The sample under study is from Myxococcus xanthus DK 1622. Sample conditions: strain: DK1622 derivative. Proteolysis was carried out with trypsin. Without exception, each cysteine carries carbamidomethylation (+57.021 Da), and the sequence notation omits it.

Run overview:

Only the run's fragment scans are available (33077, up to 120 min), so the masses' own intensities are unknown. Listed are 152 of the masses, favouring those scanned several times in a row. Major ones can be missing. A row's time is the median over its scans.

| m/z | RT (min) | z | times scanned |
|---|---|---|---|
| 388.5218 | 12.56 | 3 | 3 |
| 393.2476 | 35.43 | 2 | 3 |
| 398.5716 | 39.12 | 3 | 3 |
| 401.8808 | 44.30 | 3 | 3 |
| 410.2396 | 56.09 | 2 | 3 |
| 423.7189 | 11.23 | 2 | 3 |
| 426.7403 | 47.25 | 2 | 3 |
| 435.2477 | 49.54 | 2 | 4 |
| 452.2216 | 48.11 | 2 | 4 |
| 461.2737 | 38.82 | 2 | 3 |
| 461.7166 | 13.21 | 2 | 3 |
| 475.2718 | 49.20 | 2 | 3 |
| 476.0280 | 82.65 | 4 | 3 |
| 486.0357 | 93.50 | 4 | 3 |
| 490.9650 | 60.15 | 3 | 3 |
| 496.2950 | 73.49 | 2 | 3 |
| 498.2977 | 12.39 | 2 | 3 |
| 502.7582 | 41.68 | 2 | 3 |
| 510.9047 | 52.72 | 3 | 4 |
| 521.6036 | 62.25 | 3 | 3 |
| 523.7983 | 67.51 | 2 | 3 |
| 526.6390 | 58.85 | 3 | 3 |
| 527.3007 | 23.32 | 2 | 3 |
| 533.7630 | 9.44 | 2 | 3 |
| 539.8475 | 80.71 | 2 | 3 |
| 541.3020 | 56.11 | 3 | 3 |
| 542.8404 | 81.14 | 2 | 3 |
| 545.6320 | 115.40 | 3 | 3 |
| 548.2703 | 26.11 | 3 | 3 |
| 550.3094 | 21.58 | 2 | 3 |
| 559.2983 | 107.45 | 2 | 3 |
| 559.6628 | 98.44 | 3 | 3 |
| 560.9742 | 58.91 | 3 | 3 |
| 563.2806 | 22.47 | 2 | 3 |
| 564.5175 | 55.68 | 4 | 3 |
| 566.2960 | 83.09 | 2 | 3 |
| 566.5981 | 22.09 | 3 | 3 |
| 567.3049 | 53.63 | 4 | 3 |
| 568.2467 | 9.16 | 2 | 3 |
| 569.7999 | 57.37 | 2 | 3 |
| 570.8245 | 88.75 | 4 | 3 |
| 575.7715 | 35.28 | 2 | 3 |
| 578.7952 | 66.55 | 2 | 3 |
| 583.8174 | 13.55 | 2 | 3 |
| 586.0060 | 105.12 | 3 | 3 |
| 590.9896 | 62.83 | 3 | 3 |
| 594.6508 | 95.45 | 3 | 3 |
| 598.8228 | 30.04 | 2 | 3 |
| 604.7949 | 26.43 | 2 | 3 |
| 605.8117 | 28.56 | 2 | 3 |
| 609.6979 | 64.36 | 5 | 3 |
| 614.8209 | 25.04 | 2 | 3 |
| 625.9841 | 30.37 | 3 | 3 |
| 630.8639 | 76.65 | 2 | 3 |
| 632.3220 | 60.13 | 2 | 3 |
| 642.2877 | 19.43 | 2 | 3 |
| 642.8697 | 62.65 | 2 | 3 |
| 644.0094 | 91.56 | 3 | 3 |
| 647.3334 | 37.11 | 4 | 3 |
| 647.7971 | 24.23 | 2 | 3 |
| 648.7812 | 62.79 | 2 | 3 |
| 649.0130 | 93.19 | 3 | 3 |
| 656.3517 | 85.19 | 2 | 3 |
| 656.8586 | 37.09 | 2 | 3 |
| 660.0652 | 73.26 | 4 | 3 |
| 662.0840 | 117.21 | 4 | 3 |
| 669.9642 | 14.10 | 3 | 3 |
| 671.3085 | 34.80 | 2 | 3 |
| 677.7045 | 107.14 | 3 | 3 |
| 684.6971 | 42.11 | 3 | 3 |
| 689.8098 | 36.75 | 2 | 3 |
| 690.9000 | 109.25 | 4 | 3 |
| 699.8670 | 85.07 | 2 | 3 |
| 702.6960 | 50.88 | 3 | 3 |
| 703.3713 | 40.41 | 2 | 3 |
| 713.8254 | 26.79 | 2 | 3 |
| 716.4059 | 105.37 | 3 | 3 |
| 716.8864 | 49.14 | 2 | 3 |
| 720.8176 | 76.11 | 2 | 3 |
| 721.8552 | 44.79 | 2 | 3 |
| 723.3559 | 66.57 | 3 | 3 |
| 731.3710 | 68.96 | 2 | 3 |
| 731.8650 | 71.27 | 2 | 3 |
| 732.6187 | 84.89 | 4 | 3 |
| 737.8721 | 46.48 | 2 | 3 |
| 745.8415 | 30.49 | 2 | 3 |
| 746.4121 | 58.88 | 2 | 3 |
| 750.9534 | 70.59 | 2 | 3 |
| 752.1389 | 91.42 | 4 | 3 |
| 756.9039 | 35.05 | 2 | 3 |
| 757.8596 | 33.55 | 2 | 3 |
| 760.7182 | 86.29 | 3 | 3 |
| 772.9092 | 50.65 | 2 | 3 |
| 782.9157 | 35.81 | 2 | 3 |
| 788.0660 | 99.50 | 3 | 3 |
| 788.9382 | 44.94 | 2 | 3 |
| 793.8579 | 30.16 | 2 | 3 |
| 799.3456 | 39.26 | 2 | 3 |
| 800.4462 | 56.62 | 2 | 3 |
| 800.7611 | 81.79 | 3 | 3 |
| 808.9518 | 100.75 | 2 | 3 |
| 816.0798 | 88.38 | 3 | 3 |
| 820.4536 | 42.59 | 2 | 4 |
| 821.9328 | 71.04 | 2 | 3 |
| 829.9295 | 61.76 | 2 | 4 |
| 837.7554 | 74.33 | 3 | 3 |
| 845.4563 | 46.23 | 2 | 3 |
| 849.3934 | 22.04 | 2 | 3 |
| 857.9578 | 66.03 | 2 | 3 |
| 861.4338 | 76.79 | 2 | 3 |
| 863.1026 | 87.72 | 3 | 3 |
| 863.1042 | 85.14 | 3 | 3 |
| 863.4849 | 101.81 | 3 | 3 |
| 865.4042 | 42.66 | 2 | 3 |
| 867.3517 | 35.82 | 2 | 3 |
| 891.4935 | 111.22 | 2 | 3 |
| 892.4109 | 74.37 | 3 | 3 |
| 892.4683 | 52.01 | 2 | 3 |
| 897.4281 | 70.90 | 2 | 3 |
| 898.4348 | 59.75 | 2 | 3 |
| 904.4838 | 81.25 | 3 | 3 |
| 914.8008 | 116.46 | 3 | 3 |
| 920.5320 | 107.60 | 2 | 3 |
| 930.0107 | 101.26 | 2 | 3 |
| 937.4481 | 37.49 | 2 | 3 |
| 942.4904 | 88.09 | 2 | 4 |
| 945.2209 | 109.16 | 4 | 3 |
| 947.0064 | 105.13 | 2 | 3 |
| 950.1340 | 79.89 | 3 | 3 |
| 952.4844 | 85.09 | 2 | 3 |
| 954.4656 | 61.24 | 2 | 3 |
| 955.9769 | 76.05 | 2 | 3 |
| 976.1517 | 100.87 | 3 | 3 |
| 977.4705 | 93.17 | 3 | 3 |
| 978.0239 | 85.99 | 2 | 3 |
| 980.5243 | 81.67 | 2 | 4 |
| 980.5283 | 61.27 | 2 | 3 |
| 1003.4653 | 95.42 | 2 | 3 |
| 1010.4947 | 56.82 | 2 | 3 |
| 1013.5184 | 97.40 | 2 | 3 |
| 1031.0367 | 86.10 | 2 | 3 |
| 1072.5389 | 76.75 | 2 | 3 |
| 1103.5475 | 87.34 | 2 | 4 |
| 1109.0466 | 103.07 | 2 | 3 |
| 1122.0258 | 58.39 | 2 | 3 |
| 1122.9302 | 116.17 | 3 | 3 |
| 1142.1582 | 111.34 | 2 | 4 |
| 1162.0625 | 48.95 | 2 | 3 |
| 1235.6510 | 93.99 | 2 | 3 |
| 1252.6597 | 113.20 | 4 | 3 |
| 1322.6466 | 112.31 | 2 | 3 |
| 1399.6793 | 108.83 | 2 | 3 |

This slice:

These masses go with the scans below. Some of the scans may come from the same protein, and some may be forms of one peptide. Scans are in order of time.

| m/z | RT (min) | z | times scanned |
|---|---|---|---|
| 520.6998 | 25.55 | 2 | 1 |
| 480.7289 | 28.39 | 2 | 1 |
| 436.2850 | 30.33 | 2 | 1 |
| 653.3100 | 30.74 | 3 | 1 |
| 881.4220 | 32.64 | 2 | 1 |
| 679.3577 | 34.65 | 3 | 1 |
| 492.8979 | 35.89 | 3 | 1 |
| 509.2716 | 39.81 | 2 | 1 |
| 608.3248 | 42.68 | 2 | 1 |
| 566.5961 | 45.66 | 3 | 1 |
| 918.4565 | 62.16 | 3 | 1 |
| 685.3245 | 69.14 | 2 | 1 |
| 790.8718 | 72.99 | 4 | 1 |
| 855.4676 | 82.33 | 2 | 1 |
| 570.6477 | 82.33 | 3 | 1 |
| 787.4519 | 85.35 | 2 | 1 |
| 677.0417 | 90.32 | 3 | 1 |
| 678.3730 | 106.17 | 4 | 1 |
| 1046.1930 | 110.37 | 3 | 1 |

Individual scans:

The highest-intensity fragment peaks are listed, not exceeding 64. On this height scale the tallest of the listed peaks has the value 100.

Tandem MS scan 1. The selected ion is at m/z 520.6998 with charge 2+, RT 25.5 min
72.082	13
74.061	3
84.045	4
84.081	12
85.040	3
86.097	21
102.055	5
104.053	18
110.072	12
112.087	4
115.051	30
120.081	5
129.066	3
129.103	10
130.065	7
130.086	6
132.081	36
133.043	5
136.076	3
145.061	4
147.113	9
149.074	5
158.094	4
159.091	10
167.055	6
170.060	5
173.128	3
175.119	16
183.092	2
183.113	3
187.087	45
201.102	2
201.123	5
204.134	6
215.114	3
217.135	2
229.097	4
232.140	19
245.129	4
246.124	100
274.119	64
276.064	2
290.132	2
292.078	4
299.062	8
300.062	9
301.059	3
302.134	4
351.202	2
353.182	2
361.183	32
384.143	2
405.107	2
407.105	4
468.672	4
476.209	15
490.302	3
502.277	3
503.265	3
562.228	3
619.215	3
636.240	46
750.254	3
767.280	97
Top hit: SWMCDEGR
Conf.: 0.99
From: NADH dehydrogenase I, G subunit (MXAN_2728, Q1D8S8)
Peak annotations: 246.124 a2 | 767.280 y6 | 274.119 b2 | 636.240 y5 | 361.183 y3 | 232.140 y2 | 104.053 imm M | 175.119 y1 | 476.209 y4 | 159.091 imm W | 102.055 imm E | 133.043 imm C(cam) | 112.087 imm R-NH3 | 84.045 imm E-H2O | 158.094 y1-NH3 | 407.105 int(MCD) | 468.672 y7-NH3 2+ | 292.078 int(MC) | 619.215 y5-NH3 | 750.254 y6-NH3 | 215.114 y2-NH3 | 276.064 int(CD) | 384.143 y6 2+ | 405.107 int(CDE)

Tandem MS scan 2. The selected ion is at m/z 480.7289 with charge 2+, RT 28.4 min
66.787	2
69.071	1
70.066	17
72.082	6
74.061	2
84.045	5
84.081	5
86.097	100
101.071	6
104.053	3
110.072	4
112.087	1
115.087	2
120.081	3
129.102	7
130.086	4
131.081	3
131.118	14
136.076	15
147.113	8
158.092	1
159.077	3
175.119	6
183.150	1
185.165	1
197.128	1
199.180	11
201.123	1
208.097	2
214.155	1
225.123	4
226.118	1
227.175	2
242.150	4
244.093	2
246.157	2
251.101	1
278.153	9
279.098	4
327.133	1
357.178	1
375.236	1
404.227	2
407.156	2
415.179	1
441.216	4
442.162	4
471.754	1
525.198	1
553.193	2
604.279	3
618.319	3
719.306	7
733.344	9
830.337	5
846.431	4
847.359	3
Top hit: LQDYYMK
Conf.: 0.99
From: NADH dehydrogenase I, G subunit (MXAN_2728, Q1D8S8)
Peak annotations: 86.097 imm L/I | 136.076 imm Y | 278.153 y2 | 147.113 y1 | 129.102 y1-H2O | 719.306 y5 | 101.071 imm Q | 84.045 imm Q-NH3 | 84.081 imm K-NH3 | 830.337 y6-NH3 | 442.162 int(DYY) | 441.216 y3 | 279.098 int(DY) | 242.150 b2 | 225.123 b2-NH3 | 130.086 y1-NH3 | 604.279 y4 | 104.053 imm M | 847.359 y6 | 244.093 int(QD) | 407.156 int(QDY) | 214.155 a2 | 251.101 int(DY-CO) | 415.179 y6-H2O 2+ | 327.133 int(YY) | 357.178 b3
Further peaks fit a co-eluting peptide: ILDNESLR (2+, m/z 480.26): 175.119 y1 | 227.175 b2 | 375.236 y3 | 618.319 y5 | 733.344 y6 | 846.431 y7

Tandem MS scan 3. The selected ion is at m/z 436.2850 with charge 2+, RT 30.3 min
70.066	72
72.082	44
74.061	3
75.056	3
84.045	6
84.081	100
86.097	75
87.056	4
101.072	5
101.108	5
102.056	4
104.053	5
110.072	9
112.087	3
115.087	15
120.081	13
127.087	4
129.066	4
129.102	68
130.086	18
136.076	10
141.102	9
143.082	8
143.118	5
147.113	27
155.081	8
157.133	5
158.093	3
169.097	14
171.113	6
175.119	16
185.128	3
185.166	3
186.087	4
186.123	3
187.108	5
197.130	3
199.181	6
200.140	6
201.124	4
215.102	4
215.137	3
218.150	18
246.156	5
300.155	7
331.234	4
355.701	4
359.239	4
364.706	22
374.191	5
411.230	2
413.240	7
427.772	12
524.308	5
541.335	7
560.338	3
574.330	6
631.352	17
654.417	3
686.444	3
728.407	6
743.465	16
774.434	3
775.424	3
Top hit: KGLELIAK
Conf.: 0.99
From: NADH dehydrogenase I, G subunit (MXAN_2728, Q1D8S8)
Peak annotations: 84.081 imm K-NH3 | 86.097 imm L/I | 129.102 y1-H2O | 147.113 y1 | 130.086 y1-NH3 | 218.150 y2 | 743.465 y7 | 169.097 b2-NH3 | 427.772 p-NH3 2+ | 541.335 b5 | 413.240 int(GLEL) | 300.155 int(GLE) | 84.045 imm E-H2O | 200.140 y2-H2O | 101.108 a1 | 524.308 b5-NH3 | 331.234 y3 | 201.124 y2-NH3 | 102.056 imm E | 654.417 b6 | 186.123 b2 | 686.444 y6

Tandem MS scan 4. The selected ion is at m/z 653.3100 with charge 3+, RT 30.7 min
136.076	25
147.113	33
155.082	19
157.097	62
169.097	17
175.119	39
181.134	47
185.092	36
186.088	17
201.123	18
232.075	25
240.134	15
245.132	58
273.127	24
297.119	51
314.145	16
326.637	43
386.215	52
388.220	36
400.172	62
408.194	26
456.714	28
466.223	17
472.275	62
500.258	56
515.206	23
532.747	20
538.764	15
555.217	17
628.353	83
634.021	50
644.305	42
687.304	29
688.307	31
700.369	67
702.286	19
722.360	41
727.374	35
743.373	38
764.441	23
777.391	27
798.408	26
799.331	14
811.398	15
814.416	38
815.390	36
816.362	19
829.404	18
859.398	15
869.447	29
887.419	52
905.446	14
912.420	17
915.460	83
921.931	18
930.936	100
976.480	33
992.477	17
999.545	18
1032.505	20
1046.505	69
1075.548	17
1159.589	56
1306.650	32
Top hit: PSGSADHFLMTADKNPNR
Conf.: 0.90
Peak annotations: 930.936 y17 2+ | 628.353 y5 | 915.460 y8 | 1046.505 y9 | 157.097 a2 | 400.172 b8 2+ | 245.132 int(LM) | 500.258 y4 | 1159.589 y10 | 386.215 y3 | 887.419 y16 2+ | 326.637 b7 2+ | 722.360 y12 2+ | 175.119 y1 | 814.416 y7 | 743.373 y6 | 185.092 b2 | 815.390 y14 2+ | 1306.650 y11 | 456.714 b9 2+ | 515.206 b6 | 921.931 y17-H2O 2+ | 912.420 b9 | 799.331 b8
Further peaks fit a co-eluting peptide: ACVAQSPEFAAR (2+, m/z 653.81): 232.075 b2 | 777.391 y7 | 905.446 y8 | 976.480 y9 | 1075.548 y10

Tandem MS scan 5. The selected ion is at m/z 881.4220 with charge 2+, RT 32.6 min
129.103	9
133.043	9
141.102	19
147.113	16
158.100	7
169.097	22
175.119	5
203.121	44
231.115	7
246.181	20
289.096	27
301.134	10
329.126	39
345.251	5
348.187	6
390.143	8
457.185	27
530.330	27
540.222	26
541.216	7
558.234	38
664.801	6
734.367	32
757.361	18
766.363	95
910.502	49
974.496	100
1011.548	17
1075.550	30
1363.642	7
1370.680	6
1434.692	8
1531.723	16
Top hit: MVPACQTPM(ox)AEGQVVK
Conf.: 0.99
From: NADH dehydrogenase I, G subunit (MXAN_2728, Q1D8S8)
Peak annotations: 974.496 y9 | 766.363 y14 2+ | 910.502 y9-CH4SO | 203.121 a2 | 329.126 int(PAC) | 558.234 int(PACQT) | 734.367 y14-CH4SO 2+ | 1075.550 y10 | 457.185 int(PACQ) | 530.330 y5 | 289.096 int(CQ) | 169.097 int(PA) | 246.181 y2 | 141.102 int(PA-CO) | 757.361 y14-H2O 2+ | 1011.548 y10-CH4SO | 147.113 y1 | 1531.723 y14 | 129.103 y1-H2O | 133.043 imm C(cam) | 1434.692 y13 | 390.143 int(CQT) | 231.115 b2 | 541.216 b5-H2O | 1363.642 y12 | 1370.680 y13-CH4SO | 345.251 y3

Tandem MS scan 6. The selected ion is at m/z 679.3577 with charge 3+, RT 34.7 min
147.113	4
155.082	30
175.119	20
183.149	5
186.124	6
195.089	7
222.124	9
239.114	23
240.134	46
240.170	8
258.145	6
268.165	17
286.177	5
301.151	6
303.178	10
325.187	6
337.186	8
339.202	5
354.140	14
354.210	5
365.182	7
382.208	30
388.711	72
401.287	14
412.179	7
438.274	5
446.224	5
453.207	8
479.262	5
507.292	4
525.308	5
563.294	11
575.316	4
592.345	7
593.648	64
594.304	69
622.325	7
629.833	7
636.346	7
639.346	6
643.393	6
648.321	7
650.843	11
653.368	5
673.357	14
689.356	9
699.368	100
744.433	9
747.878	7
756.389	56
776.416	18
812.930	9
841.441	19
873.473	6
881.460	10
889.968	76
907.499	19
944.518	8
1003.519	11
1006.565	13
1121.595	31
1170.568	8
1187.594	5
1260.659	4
Top hit: EKPGINPLPAGADGRPAGYR
Conf.: 0.99
From: NADH dehydrogenase I, G subunit (MXAN_2728, Q1D8S8)
Peak annotations: 699.368 y14 2+ | 889.968 y18 2+ | 388.711 y7 2+ | 594.304 y12 2+ | 593.648 y18 3+ | 756.389 y15 2+ | 240.134 b2-H2O | 382.208 int(PGIN) | 155.082 int(PG) | 175.119 y1 | 841.441 y17 2+ | 776.416 y7 | 268.165 int(PGI) | 673.357 p-H2O 3+ | 650.843 y13 2+ | 563.294 y5 | 881.460 y18-NH3 2+ | 812.930 y16 2+ | 1170.568 y12-NH3 | 337.186 b3-H2O | 636.346 y19 3+ | 622.325 b6-NH3 | 592.345 int(PGINPL) | 412.179 int(PAGAD) | 747.878 y15-NH3 2+ | 639.346 b6 | 325.187 int(INP) | 258.145 b2 | 525.308 b5 | 438.274 int(INPL) | 446.224 y8 2+ | 1187.594 y12 | 479.262 int(PGINP) | 339.202 int(LPAG) | 1260.659 b13 | 507.292 b5-H2O
Further peaks fit a co-eluting peptide: THDVYTGVALAGR (2+, m/z 680.35): 239.114 b2 | 303.178 y3 | 354.140 b3 | 453.207 b4 | 643.393 y7 | 744.433 y8 | 907.499 y9 | 1006.565 y10 | 1121.595 y11

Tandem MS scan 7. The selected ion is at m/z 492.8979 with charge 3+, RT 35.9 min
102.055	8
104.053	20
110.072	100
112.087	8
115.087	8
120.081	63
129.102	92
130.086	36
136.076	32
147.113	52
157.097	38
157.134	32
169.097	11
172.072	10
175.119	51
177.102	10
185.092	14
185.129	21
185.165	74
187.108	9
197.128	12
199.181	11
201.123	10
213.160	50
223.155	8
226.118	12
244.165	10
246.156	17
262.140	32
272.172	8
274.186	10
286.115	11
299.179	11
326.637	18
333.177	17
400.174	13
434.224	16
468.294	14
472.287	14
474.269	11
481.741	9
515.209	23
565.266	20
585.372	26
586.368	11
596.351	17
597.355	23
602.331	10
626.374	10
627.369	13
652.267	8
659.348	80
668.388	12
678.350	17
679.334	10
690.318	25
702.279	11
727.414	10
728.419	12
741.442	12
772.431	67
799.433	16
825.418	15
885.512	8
Compared with scan 4, this peptide measures about 481.24 Da lighter. The peaks in common include scan 4's b2, b6, b7 2+ and b8 2+. Moved by the same mass: that scan's y5 to 147.113 (y1 here), y6 to 262.140 (y2 here), y7 to 333.177 (y3 here), y8 to 434.224 (y4 here), y9 to 565.266 (y5 here).
Top hit: PSGSADHFLMTADK
Conf.: 0.99
From: NADH dehydrogenase I, G subunit (MXAN_2728, Q1D8S8)
Peak annotations: 110.072 imm H | 129.102 y1-H2O | 120.081 imm F | 147.113 y1 | 157.097 a2 | 130.086 y1-NH3 | 262.140 y2 | 690.318 y13 2+ | 515.209 b6 | 104.053 imm M | 565.266 y5 | 326.637 b7 2+ | 333.177 y3 | 678.350 y6 | 434.224 y4 | 825.418 y7 | 185.092 b2 | 400.174 b8 2+ | 481.741 y8 2+ | 652.267 b7

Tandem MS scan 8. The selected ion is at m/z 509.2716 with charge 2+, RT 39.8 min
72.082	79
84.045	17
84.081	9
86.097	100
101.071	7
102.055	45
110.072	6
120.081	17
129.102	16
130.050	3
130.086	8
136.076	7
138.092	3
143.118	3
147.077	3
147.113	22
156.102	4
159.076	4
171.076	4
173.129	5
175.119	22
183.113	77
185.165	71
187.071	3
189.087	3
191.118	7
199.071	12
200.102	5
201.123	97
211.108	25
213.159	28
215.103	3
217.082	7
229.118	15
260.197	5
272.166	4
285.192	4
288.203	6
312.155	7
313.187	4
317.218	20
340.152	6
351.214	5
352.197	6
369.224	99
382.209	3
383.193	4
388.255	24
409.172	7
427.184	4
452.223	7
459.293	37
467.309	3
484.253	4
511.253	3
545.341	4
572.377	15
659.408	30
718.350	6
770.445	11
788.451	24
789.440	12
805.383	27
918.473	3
Top hit: VLSSFDPPR
Conf.: 0.99
From: Nucleotidyltransferase family protein (MXAN_1047, Q1DDG5)
Peak annotations: 86.097 imm L/I | 369.224 y3 | 201.123 int(LS) | 72.082 imm V | 183.113 int(LS-H2O) | 185.165 a2 | 213.159 b2 | 805.383 y7 | 175.119 y1 | 120.081 imm F | 352.197 y3-NH3 | 718.350 y6 | 173.129 int(LS-CO) | 351.214 y3-H2O | 484.253 y4 | 918.473 y8
Further peaks fit a co-eluting peptide: EVESLAAGLK (2+, m/z 508.79): 147.113 y1 | 229.118 b2 | 260.197 y2 | 317.218 y3 | 388.255 y4 | 459.293 y5 | 572.377 y6 | 659.408 y7 | 788.451 y8

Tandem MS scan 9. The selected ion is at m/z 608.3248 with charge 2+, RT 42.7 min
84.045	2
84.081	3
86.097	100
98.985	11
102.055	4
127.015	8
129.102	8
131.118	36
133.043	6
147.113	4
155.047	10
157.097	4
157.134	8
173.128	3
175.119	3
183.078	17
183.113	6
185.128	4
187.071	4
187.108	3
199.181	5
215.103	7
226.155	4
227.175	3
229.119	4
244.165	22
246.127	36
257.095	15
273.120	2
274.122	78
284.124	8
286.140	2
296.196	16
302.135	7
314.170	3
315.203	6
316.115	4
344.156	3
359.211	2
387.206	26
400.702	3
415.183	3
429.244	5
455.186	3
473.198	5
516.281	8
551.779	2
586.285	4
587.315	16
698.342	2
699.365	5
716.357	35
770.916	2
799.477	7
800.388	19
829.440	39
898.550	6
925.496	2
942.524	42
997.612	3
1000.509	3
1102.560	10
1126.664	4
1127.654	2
Top hit: ICLIEASNAPK
Conf.: 0.99
From: NADH dehydrogenase I, G subunit (MXAN_2728, Q1D8S8)
Peak annotations: 86.097 imm L/I | 274.122 b2 | 942.524 y9 | 829.440 y8 | 246.127 a2 | 716.357 y7 | 387.206 b3 | 244.165 y2 | 587.315 y6 | 1102.560 y10 | 129.102 y1-H2O | 516.281 y5 | 133.043 imm C(cam) | 315.203 y3 | 199.181 int(LI-CO) | 429.244 y4 | 147.113 y1 | 102.055 imm E | 226.155 y2-H2O | 314.170 int(IEA) | 84.081 imm K-NH3 | 344.156 int(ASNA) | 227.175 int(LI) | 698.342 y7-H2O | 273.120 int(ASN) | 359.211 a3 | 84.045 imm E-H2O | 925.496 y9-NH3 | 551.779 y10 2+

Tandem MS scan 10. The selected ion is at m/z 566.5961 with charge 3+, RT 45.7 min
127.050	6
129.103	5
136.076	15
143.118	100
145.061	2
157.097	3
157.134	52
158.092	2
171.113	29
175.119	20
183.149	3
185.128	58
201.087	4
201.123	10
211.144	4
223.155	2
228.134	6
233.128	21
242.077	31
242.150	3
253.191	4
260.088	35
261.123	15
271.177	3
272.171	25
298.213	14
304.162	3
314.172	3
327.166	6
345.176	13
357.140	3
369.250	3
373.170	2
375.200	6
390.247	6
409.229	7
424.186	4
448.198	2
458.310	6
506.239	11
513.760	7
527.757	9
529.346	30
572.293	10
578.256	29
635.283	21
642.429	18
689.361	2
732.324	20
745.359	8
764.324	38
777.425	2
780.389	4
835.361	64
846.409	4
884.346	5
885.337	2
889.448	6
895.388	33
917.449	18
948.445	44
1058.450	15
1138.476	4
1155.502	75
Top hit: AVGSDIPYYCYHPR
Conf.: 0.99
From: NADH dehydrogenase I, G subunit (MXAN_2728, Q1D8S8)
Peak annotations: 143.118 a2 | 1155.502 y8 | 948.445 b9-H2O | 260.088 int(GSD) | 895.388 y6 | 242.077 int(GSD-H2O) | 171.113 b2 | 578.256 y8 2+ | 272.171 y2 | 233.128 int(PY-CO) | 175.119 y1 | 732.324 y5 | 1058.450 y7 | 136.076 imm Y | 261.123 int(PY) | 572.293 y4 | 409.229 y3 | 127.050 int(GS-H2O) | 228.134 b3 | 129.103 int(VG-CO) | 1138.476 y8-NH3 | 211.144 int(IP) | 424.186 int(PYY) | 183.149 int(IP-CO) | 157.097 int(VG) | 448.198 y6 2+ | 145.061 int(GS) | 373.170 int(GSDI) | 158.092 y1-NH3
Further peaks fit a co-eluting peptide: ALLAEEMAER (2+, m/z 566.79): 185.128 b2 | 298.213 b3 | 304.162 y2 | 369.250 b4 | 375.200 y3 | 506.239 y4 | 635.283 y5 | 764.324 y6 | 835.361 y7

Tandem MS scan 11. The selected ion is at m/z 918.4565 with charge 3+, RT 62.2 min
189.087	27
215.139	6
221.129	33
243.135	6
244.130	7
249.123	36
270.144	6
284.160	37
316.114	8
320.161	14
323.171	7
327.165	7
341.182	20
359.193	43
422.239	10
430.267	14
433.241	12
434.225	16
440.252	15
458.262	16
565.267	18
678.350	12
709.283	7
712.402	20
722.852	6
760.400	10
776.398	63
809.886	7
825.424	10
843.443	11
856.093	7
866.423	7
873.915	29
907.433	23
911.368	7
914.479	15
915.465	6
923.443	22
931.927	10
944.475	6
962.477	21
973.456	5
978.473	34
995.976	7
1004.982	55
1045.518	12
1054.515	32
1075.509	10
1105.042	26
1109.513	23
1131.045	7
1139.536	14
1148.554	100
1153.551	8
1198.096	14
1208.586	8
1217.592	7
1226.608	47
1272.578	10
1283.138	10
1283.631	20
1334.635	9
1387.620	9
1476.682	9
Against scan 7, this peptide measures about 1276.68 Da heavier. The peaks in common include that scan's y4, y5, y6 and y7.
Top hit: STLGVSTVYVGGRPSGSADHFLMTADK
Conf.: 0.99
From: NADH dehydrogenase I, G subunit (MXAN_2728, Q1D8S8)
Peak annotations: 1148.554 y10 | 1004.982 y19 2+ | 1226.608 y24 2+ | 359.193 b4 | 284.160 b3-H2O | 1054.515 y20 2+ | 873.915 y17 2+ | 189.087 b2 | 1105.042 y21 2+ | 923.443 y18 2+ | 962.477 y8 | 341.182 b4-H2O | 1283.631 y25 2+ isotope | 565.267 y5 | 458.262 b5 | 434.225 y4 | 440.252 b5-H2O | 430.267 a5 | 1198.096 y23 2+ | 678.350 y6 | 1045.518 y20-H2O 2+ | 1283.138 y25 2+ | 825.424 y7 | 1476.682 y14 | 244.130 y2-H2O | 995.976 y19-H2O 2+ | 1217.592 y24-H2O 2+ | 944.475 y8-H2O | 215.139 int(TL)
Further peaks fit a co-eluting peptide: TFAEDYMAMPVM(ox)TGQK (2+, m/z 918.40): 249.123 b2 | 320.161 b3 | 433.241 y4 | 776.398 y7 | 907.433 y8 | 978.473 y9 | 1109.513 y10 | 1272.578 y11

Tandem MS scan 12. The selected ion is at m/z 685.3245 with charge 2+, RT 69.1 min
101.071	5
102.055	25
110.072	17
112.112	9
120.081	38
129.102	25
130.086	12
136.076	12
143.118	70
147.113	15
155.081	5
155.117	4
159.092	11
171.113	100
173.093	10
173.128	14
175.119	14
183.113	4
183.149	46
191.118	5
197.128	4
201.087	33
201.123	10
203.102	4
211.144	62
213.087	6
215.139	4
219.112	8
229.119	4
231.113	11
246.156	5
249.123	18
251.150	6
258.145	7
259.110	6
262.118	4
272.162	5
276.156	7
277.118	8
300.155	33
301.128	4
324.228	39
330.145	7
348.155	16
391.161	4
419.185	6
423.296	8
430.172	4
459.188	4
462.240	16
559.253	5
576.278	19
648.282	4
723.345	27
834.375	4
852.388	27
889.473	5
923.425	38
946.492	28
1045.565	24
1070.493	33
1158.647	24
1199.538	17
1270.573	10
Top hit: VAEFAEFNWEK
Conf.: 0.99
From: NADH dehydrogenase I, G subunit (MXAN_2728, Q1D8S8)
Peak annotations: 171.113 b2 | 143.118 a2 | 923.425 y7 | 120.081 imm F | 300.155 b3 | 1070.493 y8 | 201.087 int(AE) | 852.388 y6 | 723.345 y5 | 129.102 y1-H2O | 102.055 imm E | 576.278 y4 | 249.123 int(EF-CO) | 1199.538 y9 | 348.155 int(AEF) | 147.113 y1 | 130.086 y1-NH3 | 159.092 imm W | 1270.573 y10 | 173.093 int(AE-CO) | 277.118 int(EF) | 219.112 int(FA) | 276.156 y2 | 258.145 y2-H2O | 330.145 int(AEF-H2O) | 259.110 int(EF-H2O) | 559.253 y4-NH3 | 191.118 int(FA-CO) | 272.162 a3 | 430.172 int(NWE) | 262.118 int(FN) | 834.375 y6-H2O | 391.161 int(EFN) | 301.128 int(NW)

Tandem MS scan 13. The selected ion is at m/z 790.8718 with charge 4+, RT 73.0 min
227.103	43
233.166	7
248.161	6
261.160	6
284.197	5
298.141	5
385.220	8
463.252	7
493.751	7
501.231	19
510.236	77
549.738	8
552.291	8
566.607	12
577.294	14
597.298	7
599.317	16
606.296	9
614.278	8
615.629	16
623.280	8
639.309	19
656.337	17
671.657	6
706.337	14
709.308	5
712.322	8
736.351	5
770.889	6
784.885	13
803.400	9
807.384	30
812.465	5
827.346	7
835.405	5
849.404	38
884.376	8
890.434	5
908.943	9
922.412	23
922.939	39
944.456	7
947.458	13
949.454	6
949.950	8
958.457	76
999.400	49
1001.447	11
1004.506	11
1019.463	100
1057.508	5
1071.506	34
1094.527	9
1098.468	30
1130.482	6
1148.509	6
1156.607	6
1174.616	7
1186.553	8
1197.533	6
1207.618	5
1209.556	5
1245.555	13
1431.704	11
Top hit: RLDVDGFSGFLSHHEFAPEPDTENSGATK
Conf.: 0.99
From: Nucleotidyltransferase family protein (MXAN_1047, Q1DDG5)
Peak annotations: 1019.463 y10 | 510.236 y10 2+ | 958.457 b17 2+ | 227.103 int(PE) | 922.939 b16 2+ | 849.404 b15 2+ | 1071.506 b19 2+ | 807.384 y8 | 922.412 y9 | 501.231 y10-H2O 2+ | 639.309 b17 3+ | 656.337 b6 | 599.317 b5 | 615.629 b16 3+ | 706.337 y7 | 577.294 y6 | 1245.555 y12 | 784.885 b14 2+ | 947.458 b9 | 566.607 b15 3+ | 1431.704 b13 | 1001.447 y10-H2O | 803.400 b7 | 1094.527 b10 | 623.280 y12 2+ | 614.278 y12-H2O 2+ | 949.950 b17-NH3 2+ | 385.220 b3 | 463.252 y5 | 233.166 int(FL-CO) | 1148.509 y11 | 248.161 y2 | 949.454 b17-H2O 2+ | 671.657 b18 3+ | 261.160 int(FL) | 298.141 int(APE) | 890.434 b8 | 1207.618 b11

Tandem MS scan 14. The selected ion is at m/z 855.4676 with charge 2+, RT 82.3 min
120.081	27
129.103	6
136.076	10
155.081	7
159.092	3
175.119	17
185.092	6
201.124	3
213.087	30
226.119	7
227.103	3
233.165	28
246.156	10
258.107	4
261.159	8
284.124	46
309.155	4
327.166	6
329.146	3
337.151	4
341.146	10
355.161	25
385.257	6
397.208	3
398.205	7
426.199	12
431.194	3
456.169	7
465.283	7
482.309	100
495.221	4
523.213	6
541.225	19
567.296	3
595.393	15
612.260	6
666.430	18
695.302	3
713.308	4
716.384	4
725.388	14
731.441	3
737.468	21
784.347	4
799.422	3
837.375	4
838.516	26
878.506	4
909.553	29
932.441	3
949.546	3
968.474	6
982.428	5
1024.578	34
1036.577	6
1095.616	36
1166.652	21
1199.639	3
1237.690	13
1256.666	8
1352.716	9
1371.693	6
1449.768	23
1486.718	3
Top hit: LFPDAAADATAALPPLR
Conf.: 0.99
From: Nucleotidyltransferase family protein (MXAN_1047, Q1DDG5)
Peak annotations: 482.309 y4 | 284.124 int(PDA) | 1095.616 y11 | 1024.578 y10 | 213.087 int(PD) | 909.553 y9 | 233.165 a2 | 120.081 imm F | 838.516 y8 | 355.161 int(PDAA) | 1449.768 y15 | 737.468 y7 | 1166.652 y12 | 541.225 int(PDAAAD) | 666.430 y6 | 175.119 y1 | 595.393 y5 | 725.388 y15 2+ | 1237.690 y13 | 426.199 int(PDAAA) | 1352.716 y14 | 261.159 b2 | 465.283 y4-NH3 | 185.092 int(PD-CO) | 385.257 y3 | 716.384 y15-H2O 2+ | 258.107 int(DAA) | 431.194 int(FPDA) | 329.146 int(DAAA)

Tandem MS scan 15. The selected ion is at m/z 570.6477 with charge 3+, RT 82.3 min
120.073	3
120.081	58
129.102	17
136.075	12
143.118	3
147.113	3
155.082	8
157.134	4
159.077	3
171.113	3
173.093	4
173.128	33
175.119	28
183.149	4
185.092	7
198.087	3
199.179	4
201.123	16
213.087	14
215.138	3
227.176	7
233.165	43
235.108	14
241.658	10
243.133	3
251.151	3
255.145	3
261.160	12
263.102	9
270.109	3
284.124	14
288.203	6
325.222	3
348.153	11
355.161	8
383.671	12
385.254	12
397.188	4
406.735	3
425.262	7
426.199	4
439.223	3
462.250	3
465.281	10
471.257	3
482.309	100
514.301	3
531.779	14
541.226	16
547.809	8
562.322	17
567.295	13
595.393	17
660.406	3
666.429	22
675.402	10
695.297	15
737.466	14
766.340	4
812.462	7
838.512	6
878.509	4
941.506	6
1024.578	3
The same neutral mass as scan 14, in a different charge state and at about the same time. Shared peaks include scan 14's y1, y3, y4, y5, y6, y7, y8 and y10.
Top hit: LFPDAAADATAALPPLR
Conf.: 0.99
From: Nucleotidyltransferase family protein (MXAN_1047, Q1DDG5)
Peak annotations: 482.309 y4 | 120.081 imm F | 233.165 a2 | 175.119 y1 | 666.429 y6 | 595.393 y5 | 541.226 int(PDAAAD) | 737.466 y7 | 213.087 int(PD) | 284.124 int(PDA) | 261.160 b2 | 385.254 y3 | 465.281 y4-NH3 | 241.658 y4 2+ | 355.161 int(PDAA) | 155.082 int(AT-H2O) | 185.092 int(PD-CO) | 288.203 y2 | 838.512 y8 | 426.199 int(PDAAA) | 173.093 int(AT) | 1024.578 y10

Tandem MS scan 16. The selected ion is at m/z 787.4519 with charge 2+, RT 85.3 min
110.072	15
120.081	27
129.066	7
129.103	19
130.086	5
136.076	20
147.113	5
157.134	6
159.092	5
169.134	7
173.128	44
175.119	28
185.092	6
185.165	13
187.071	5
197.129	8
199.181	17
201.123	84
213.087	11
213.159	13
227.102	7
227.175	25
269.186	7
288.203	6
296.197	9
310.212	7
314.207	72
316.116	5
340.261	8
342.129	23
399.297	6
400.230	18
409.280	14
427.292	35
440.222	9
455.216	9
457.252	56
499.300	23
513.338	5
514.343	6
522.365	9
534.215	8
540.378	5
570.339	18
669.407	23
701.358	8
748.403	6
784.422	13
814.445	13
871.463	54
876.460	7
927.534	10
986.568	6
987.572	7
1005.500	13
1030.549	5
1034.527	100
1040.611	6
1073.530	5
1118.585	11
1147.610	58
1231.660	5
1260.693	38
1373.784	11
Top hit: TVILLYSDVLGPQR
Conf.: 0.99
From: Nucleotidyltransferase family protein (MXAN_1047, Q1DDG5)
Peak annotations: 1034.527 y9 | 201.123 b2 | 314.207 b3 | 1147.610 y10 | 457.252 y4 | 871.463 y8 | 173.128 a2 | 1260.693 y11 | 427.292 b4 | 175.119 y1 | 227.175 int(IL) | 669.407 y6 | 136.076 imm Y | 570.339 y5 | 400.230 y3 | 199.181 int(IL-CO) | 409.280 b4-H2O | 185.165 int(VI-CO) | 213.159 int(VI) | 1373.784 y12 | 296.197 b3-H2O | 522.365 b5-H2O | 440.222 y4-NH3 | 340.261 int(ILL) | 399.297 a4 | 540.378 b5

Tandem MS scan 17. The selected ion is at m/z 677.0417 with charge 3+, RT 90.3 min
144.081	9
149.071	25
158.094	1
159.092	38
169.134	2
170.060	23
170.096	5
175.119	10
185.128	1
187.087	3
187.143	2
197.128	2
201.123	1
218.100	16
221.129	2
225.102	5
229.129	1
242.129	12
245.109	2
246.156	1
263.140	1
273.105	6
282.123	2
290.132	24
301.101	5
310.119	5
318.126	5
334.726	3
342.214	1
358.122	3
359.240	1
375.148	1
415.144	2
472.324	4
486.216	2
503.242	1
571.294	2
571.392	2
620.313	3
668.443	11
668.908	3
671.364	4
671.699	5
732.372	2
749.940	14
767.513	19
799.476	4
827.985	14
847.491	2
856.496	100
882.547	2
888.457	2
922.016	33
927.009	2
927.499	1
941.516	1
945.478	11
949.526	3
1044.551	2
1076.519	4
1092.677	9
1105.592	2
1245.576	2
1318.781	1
Top hit: WMGGVYSRPLDVPVLLAR
Conf.: 0.99
From: Nucleotidyltransferase family protein (MXAN_1047, Q1DDG5)
Peak annotations: 856.496 y16 2+ | 159.092 imm W | 922.016 y17 2+ | 290.132 a2 | 767.513 y7 | 827.985 y15 2+ | 749.940 y13 2+ | 668.443 y6 | 175.119 y1 | 1092.677 y10 | 318.126 b2 | 671.699 p-NH3 3+ isotope | 799.476 y14 2+ | 671.364 p-NH3 3+ | 472.324 y4 | 334.726 y6 2+ | 169.134 int(VP-CO) | 571.392 y5 | 197.128 int(VP) | 847.491 y16-H2O 2+ | 882.547 y8 | 1245.576 b11-NH3 | 359.240 y3 | 158.094 y1-NH3 | 246.156 y2 | 1318.781 y12-NH3 | 342.214 y3-NH3 | 263.140 int(VY) | 229.129 y2-NH3 | 375.148 b3 | 185.128 int(LA)

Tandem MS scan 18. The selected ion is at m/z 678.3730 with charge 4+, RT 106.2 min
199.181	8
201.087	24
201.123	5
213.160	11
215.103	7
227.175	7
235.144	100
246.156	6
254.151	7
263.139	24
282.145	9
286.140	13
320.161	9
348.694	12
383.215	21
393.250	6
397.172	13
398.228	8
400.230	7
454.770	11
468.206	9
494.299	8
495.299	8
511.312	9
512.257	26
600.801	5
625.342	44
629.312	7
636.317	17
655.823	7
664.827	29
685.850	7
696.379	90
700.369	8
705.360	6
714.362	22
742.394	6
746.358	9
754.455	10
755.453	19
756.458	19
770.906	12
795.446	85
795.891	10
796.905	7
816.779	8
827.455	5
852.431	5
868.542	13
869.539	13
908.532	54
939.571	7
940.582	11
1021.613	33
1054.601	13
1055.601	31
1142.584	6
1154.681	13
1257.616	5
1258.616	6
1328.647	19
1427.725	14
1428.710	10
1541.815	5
Top hit: VYGPSLYRPELEDAVLLVALEHAR
Conf.: 0.90
From: Nucleotidyltransferase family protein (MXAN_1047, Q1DDG5)
Peak annotations: 235.144 a2 | 696.379 y6 | 795.446 y7 | 908.532 y8 | 625.342 y5 | 1021.613 y9 | 512.257 y4 | 263.139 b2 | 383.215 y3 | 286.140 int(DAV) | 348.694 y6 2+ | 213.160 int(VL) | 454.770 y8 2+ | 795.891 b14 2+ | 320.161 b3 | 511.312 y9 2+ | 199.181 int(LL-CO) | 816.779 y22 3+ | 398.228 y7 2+ | 227.175 int(LL) | 246.156 y2 | 201.123 int(SL)

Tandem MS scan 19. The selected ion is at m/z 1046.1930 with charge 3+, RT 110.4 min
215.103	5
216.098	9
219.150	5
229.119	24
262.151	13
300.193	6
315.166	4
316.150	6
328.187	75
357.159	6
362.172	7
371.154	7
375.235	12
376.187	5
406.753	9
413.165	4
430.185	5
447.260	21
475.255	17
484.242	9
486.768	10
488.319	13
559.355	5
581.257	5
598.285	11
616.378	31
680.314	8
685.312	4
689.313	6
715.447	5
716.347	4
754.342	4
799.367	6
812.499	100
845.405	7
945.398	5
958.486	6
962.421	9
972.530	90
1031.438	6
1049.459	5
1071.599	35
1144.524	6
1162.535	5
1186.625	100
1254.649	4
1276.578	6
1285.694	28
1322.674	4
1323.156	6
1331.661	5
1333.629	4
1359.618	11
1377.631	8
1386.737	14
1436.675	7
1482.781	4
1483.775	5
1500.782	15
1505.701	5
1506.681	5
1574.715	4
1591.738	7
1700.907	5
Top hit: IDVFPGSELNSNYSLNTVDVCPVGALLSR
Conf.: 0.99
From: NADH dehydrogenase I, G subunit (MXAN_2728, Q1D8S8)
Peak annotations: 1186.625 y11 | 812.499 y8 | 972.530 y9 | 328.187 b3 | 1071.599 y10 | 616.378 y6 | 1285.694 y12 | 229.119 b2 | 447.260 a4 | 475.255 b4 | 1500.782 y14 | 1386.737 y13 | 488.319 y4 | 262.151 y2 | 375.235 y3 | 598.285 int(PGSELN) | 486.768 y9 2+ | 216.098 int(NT) | 484.242 int(PGSEL) | 406.753 y8 2+ | 371.154 int(PGSE) | 845.405 b8 | 362.172 int(DVF) | 1436.675 b13 | 1323.156 y25-NH3 2+ | 958.486 b9 | 300.193 a3 | 357.159 int(VCP) | 316.150 int(TVD) | 715.447 y7 | 215.103 int(DV) | 559.355 y5 | 1483.775 y14-H2O isotope | 1505.701 b14-H2O | 1506.681 b14-NH3 | 1331.661 y25 2+ | 1700.907 y16 | 1482.781 y14-H2O | 315.166 int(LNS)

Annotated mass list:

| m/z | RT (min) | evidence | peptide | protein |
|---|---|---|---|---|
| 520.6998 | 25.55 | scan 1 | SWMCDEGR | NADH dehydrogenase I, G subunit (Q1D8S8) |
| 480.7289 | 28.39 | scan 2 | LQDYYMK | NADH dehydrogenase I, G subunit (Q1D8S8) |
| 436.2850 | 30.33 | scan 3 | KGLELIAK | NADH dehydrogenase I, G subunit (Q1D8S8) |
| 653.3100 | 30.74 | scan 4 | PSGSADHFLMTADKNPNR | - |
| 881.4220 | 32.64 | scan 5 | MVPACQTPM(ox)AEGQVVK | NADH dehydrogenase I, G subunit (Q1D8S8) |
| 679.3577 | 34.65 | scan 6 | EKPGINPLPAGADGRPAGYR | NADH dehydrogenase I, G subunit (Q1D8S8) |
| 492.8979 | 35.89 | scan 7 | PSGSADHFLMTADK | NADH dehydrogenase I, G subunit (Q1D8S8) |
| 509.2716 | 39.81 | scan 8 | VLSSFDPPR | Nucleotidyltransferase family protein (Q1DDG5) |
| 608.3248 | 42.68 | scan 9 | ICLIEASNAPK | NADH dehydrogenase I, G subunit (Q1D8S8) |
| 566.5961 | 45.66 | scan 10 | AVGSDIPYYCYHPR | NADH dehydrogenase I, G subunit (Q1D8S8) |
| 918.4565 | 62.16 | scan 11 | STLGVSTVYVGGRPSGSADHFLMTADK | NADH dehydrogenase I, G subunit (Q1D8S8) |
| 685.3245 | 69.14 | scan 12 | VAEFAEFNWEK | NADH dehydrogenase I, G subunit (Q1D8S8) |
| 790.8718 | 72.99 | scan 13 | RLDVDGFSGFLSHHEFAPEPDTENSGATK | Nucleotidyltransferase family protein (Q1DDG5) |
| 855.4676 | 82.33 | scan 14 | LFPDAAADATAALPPLR | Nucleotidyltransferase family protein (Q1DDG5) |
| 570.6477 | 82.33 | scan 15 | LFPDAAADATAALPPLR | Nucleotidyltransferase family protein (Q1DDG5) |
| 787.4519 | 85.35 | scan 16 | TVILLYSDVLGPQR | Nucleotidyltransferase family protein (Q1DDG5) |
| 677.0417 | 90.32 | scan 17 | WMGGVYSRPLDVPVLLAR | Nucleotidyltransferase family protein (Q1DDG5) |
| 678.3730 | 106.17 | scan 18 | VYGPSLYRPELEDAVLLVALEHAR | Nucleotidyltransferase family protein (Q1DDG5) |
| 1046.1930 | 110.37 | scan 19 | IDVFPGSELNSNYSLNTVDVCPVGALLSR | NADH dehydrogenase I, G subunit (Q1D8S8) |

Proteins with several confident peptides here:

- Scans 1, 2, 3, 5, 6, 7, 9, 10, 11, 12 and 19: 11 peptides of NADH dehydrogenase I, G subunit (MXAN_2728, Q1D8S8). These scans cover residues 14-27, 36-62, 98-104, 166-194, 244-251, 325-351, 356-363, 495-505 and 512-531 of its 541 residues.
- Scans 8, 13, 14, 15, 16, 17 and 18: 6 peptides of Nucleotidyltransferase family protein (MXAN_1047, Q1DDG5). These scans cover residues 39-47, 152-180, 187-200, 216-239, 261-278 and 298-314 of its 351 residues.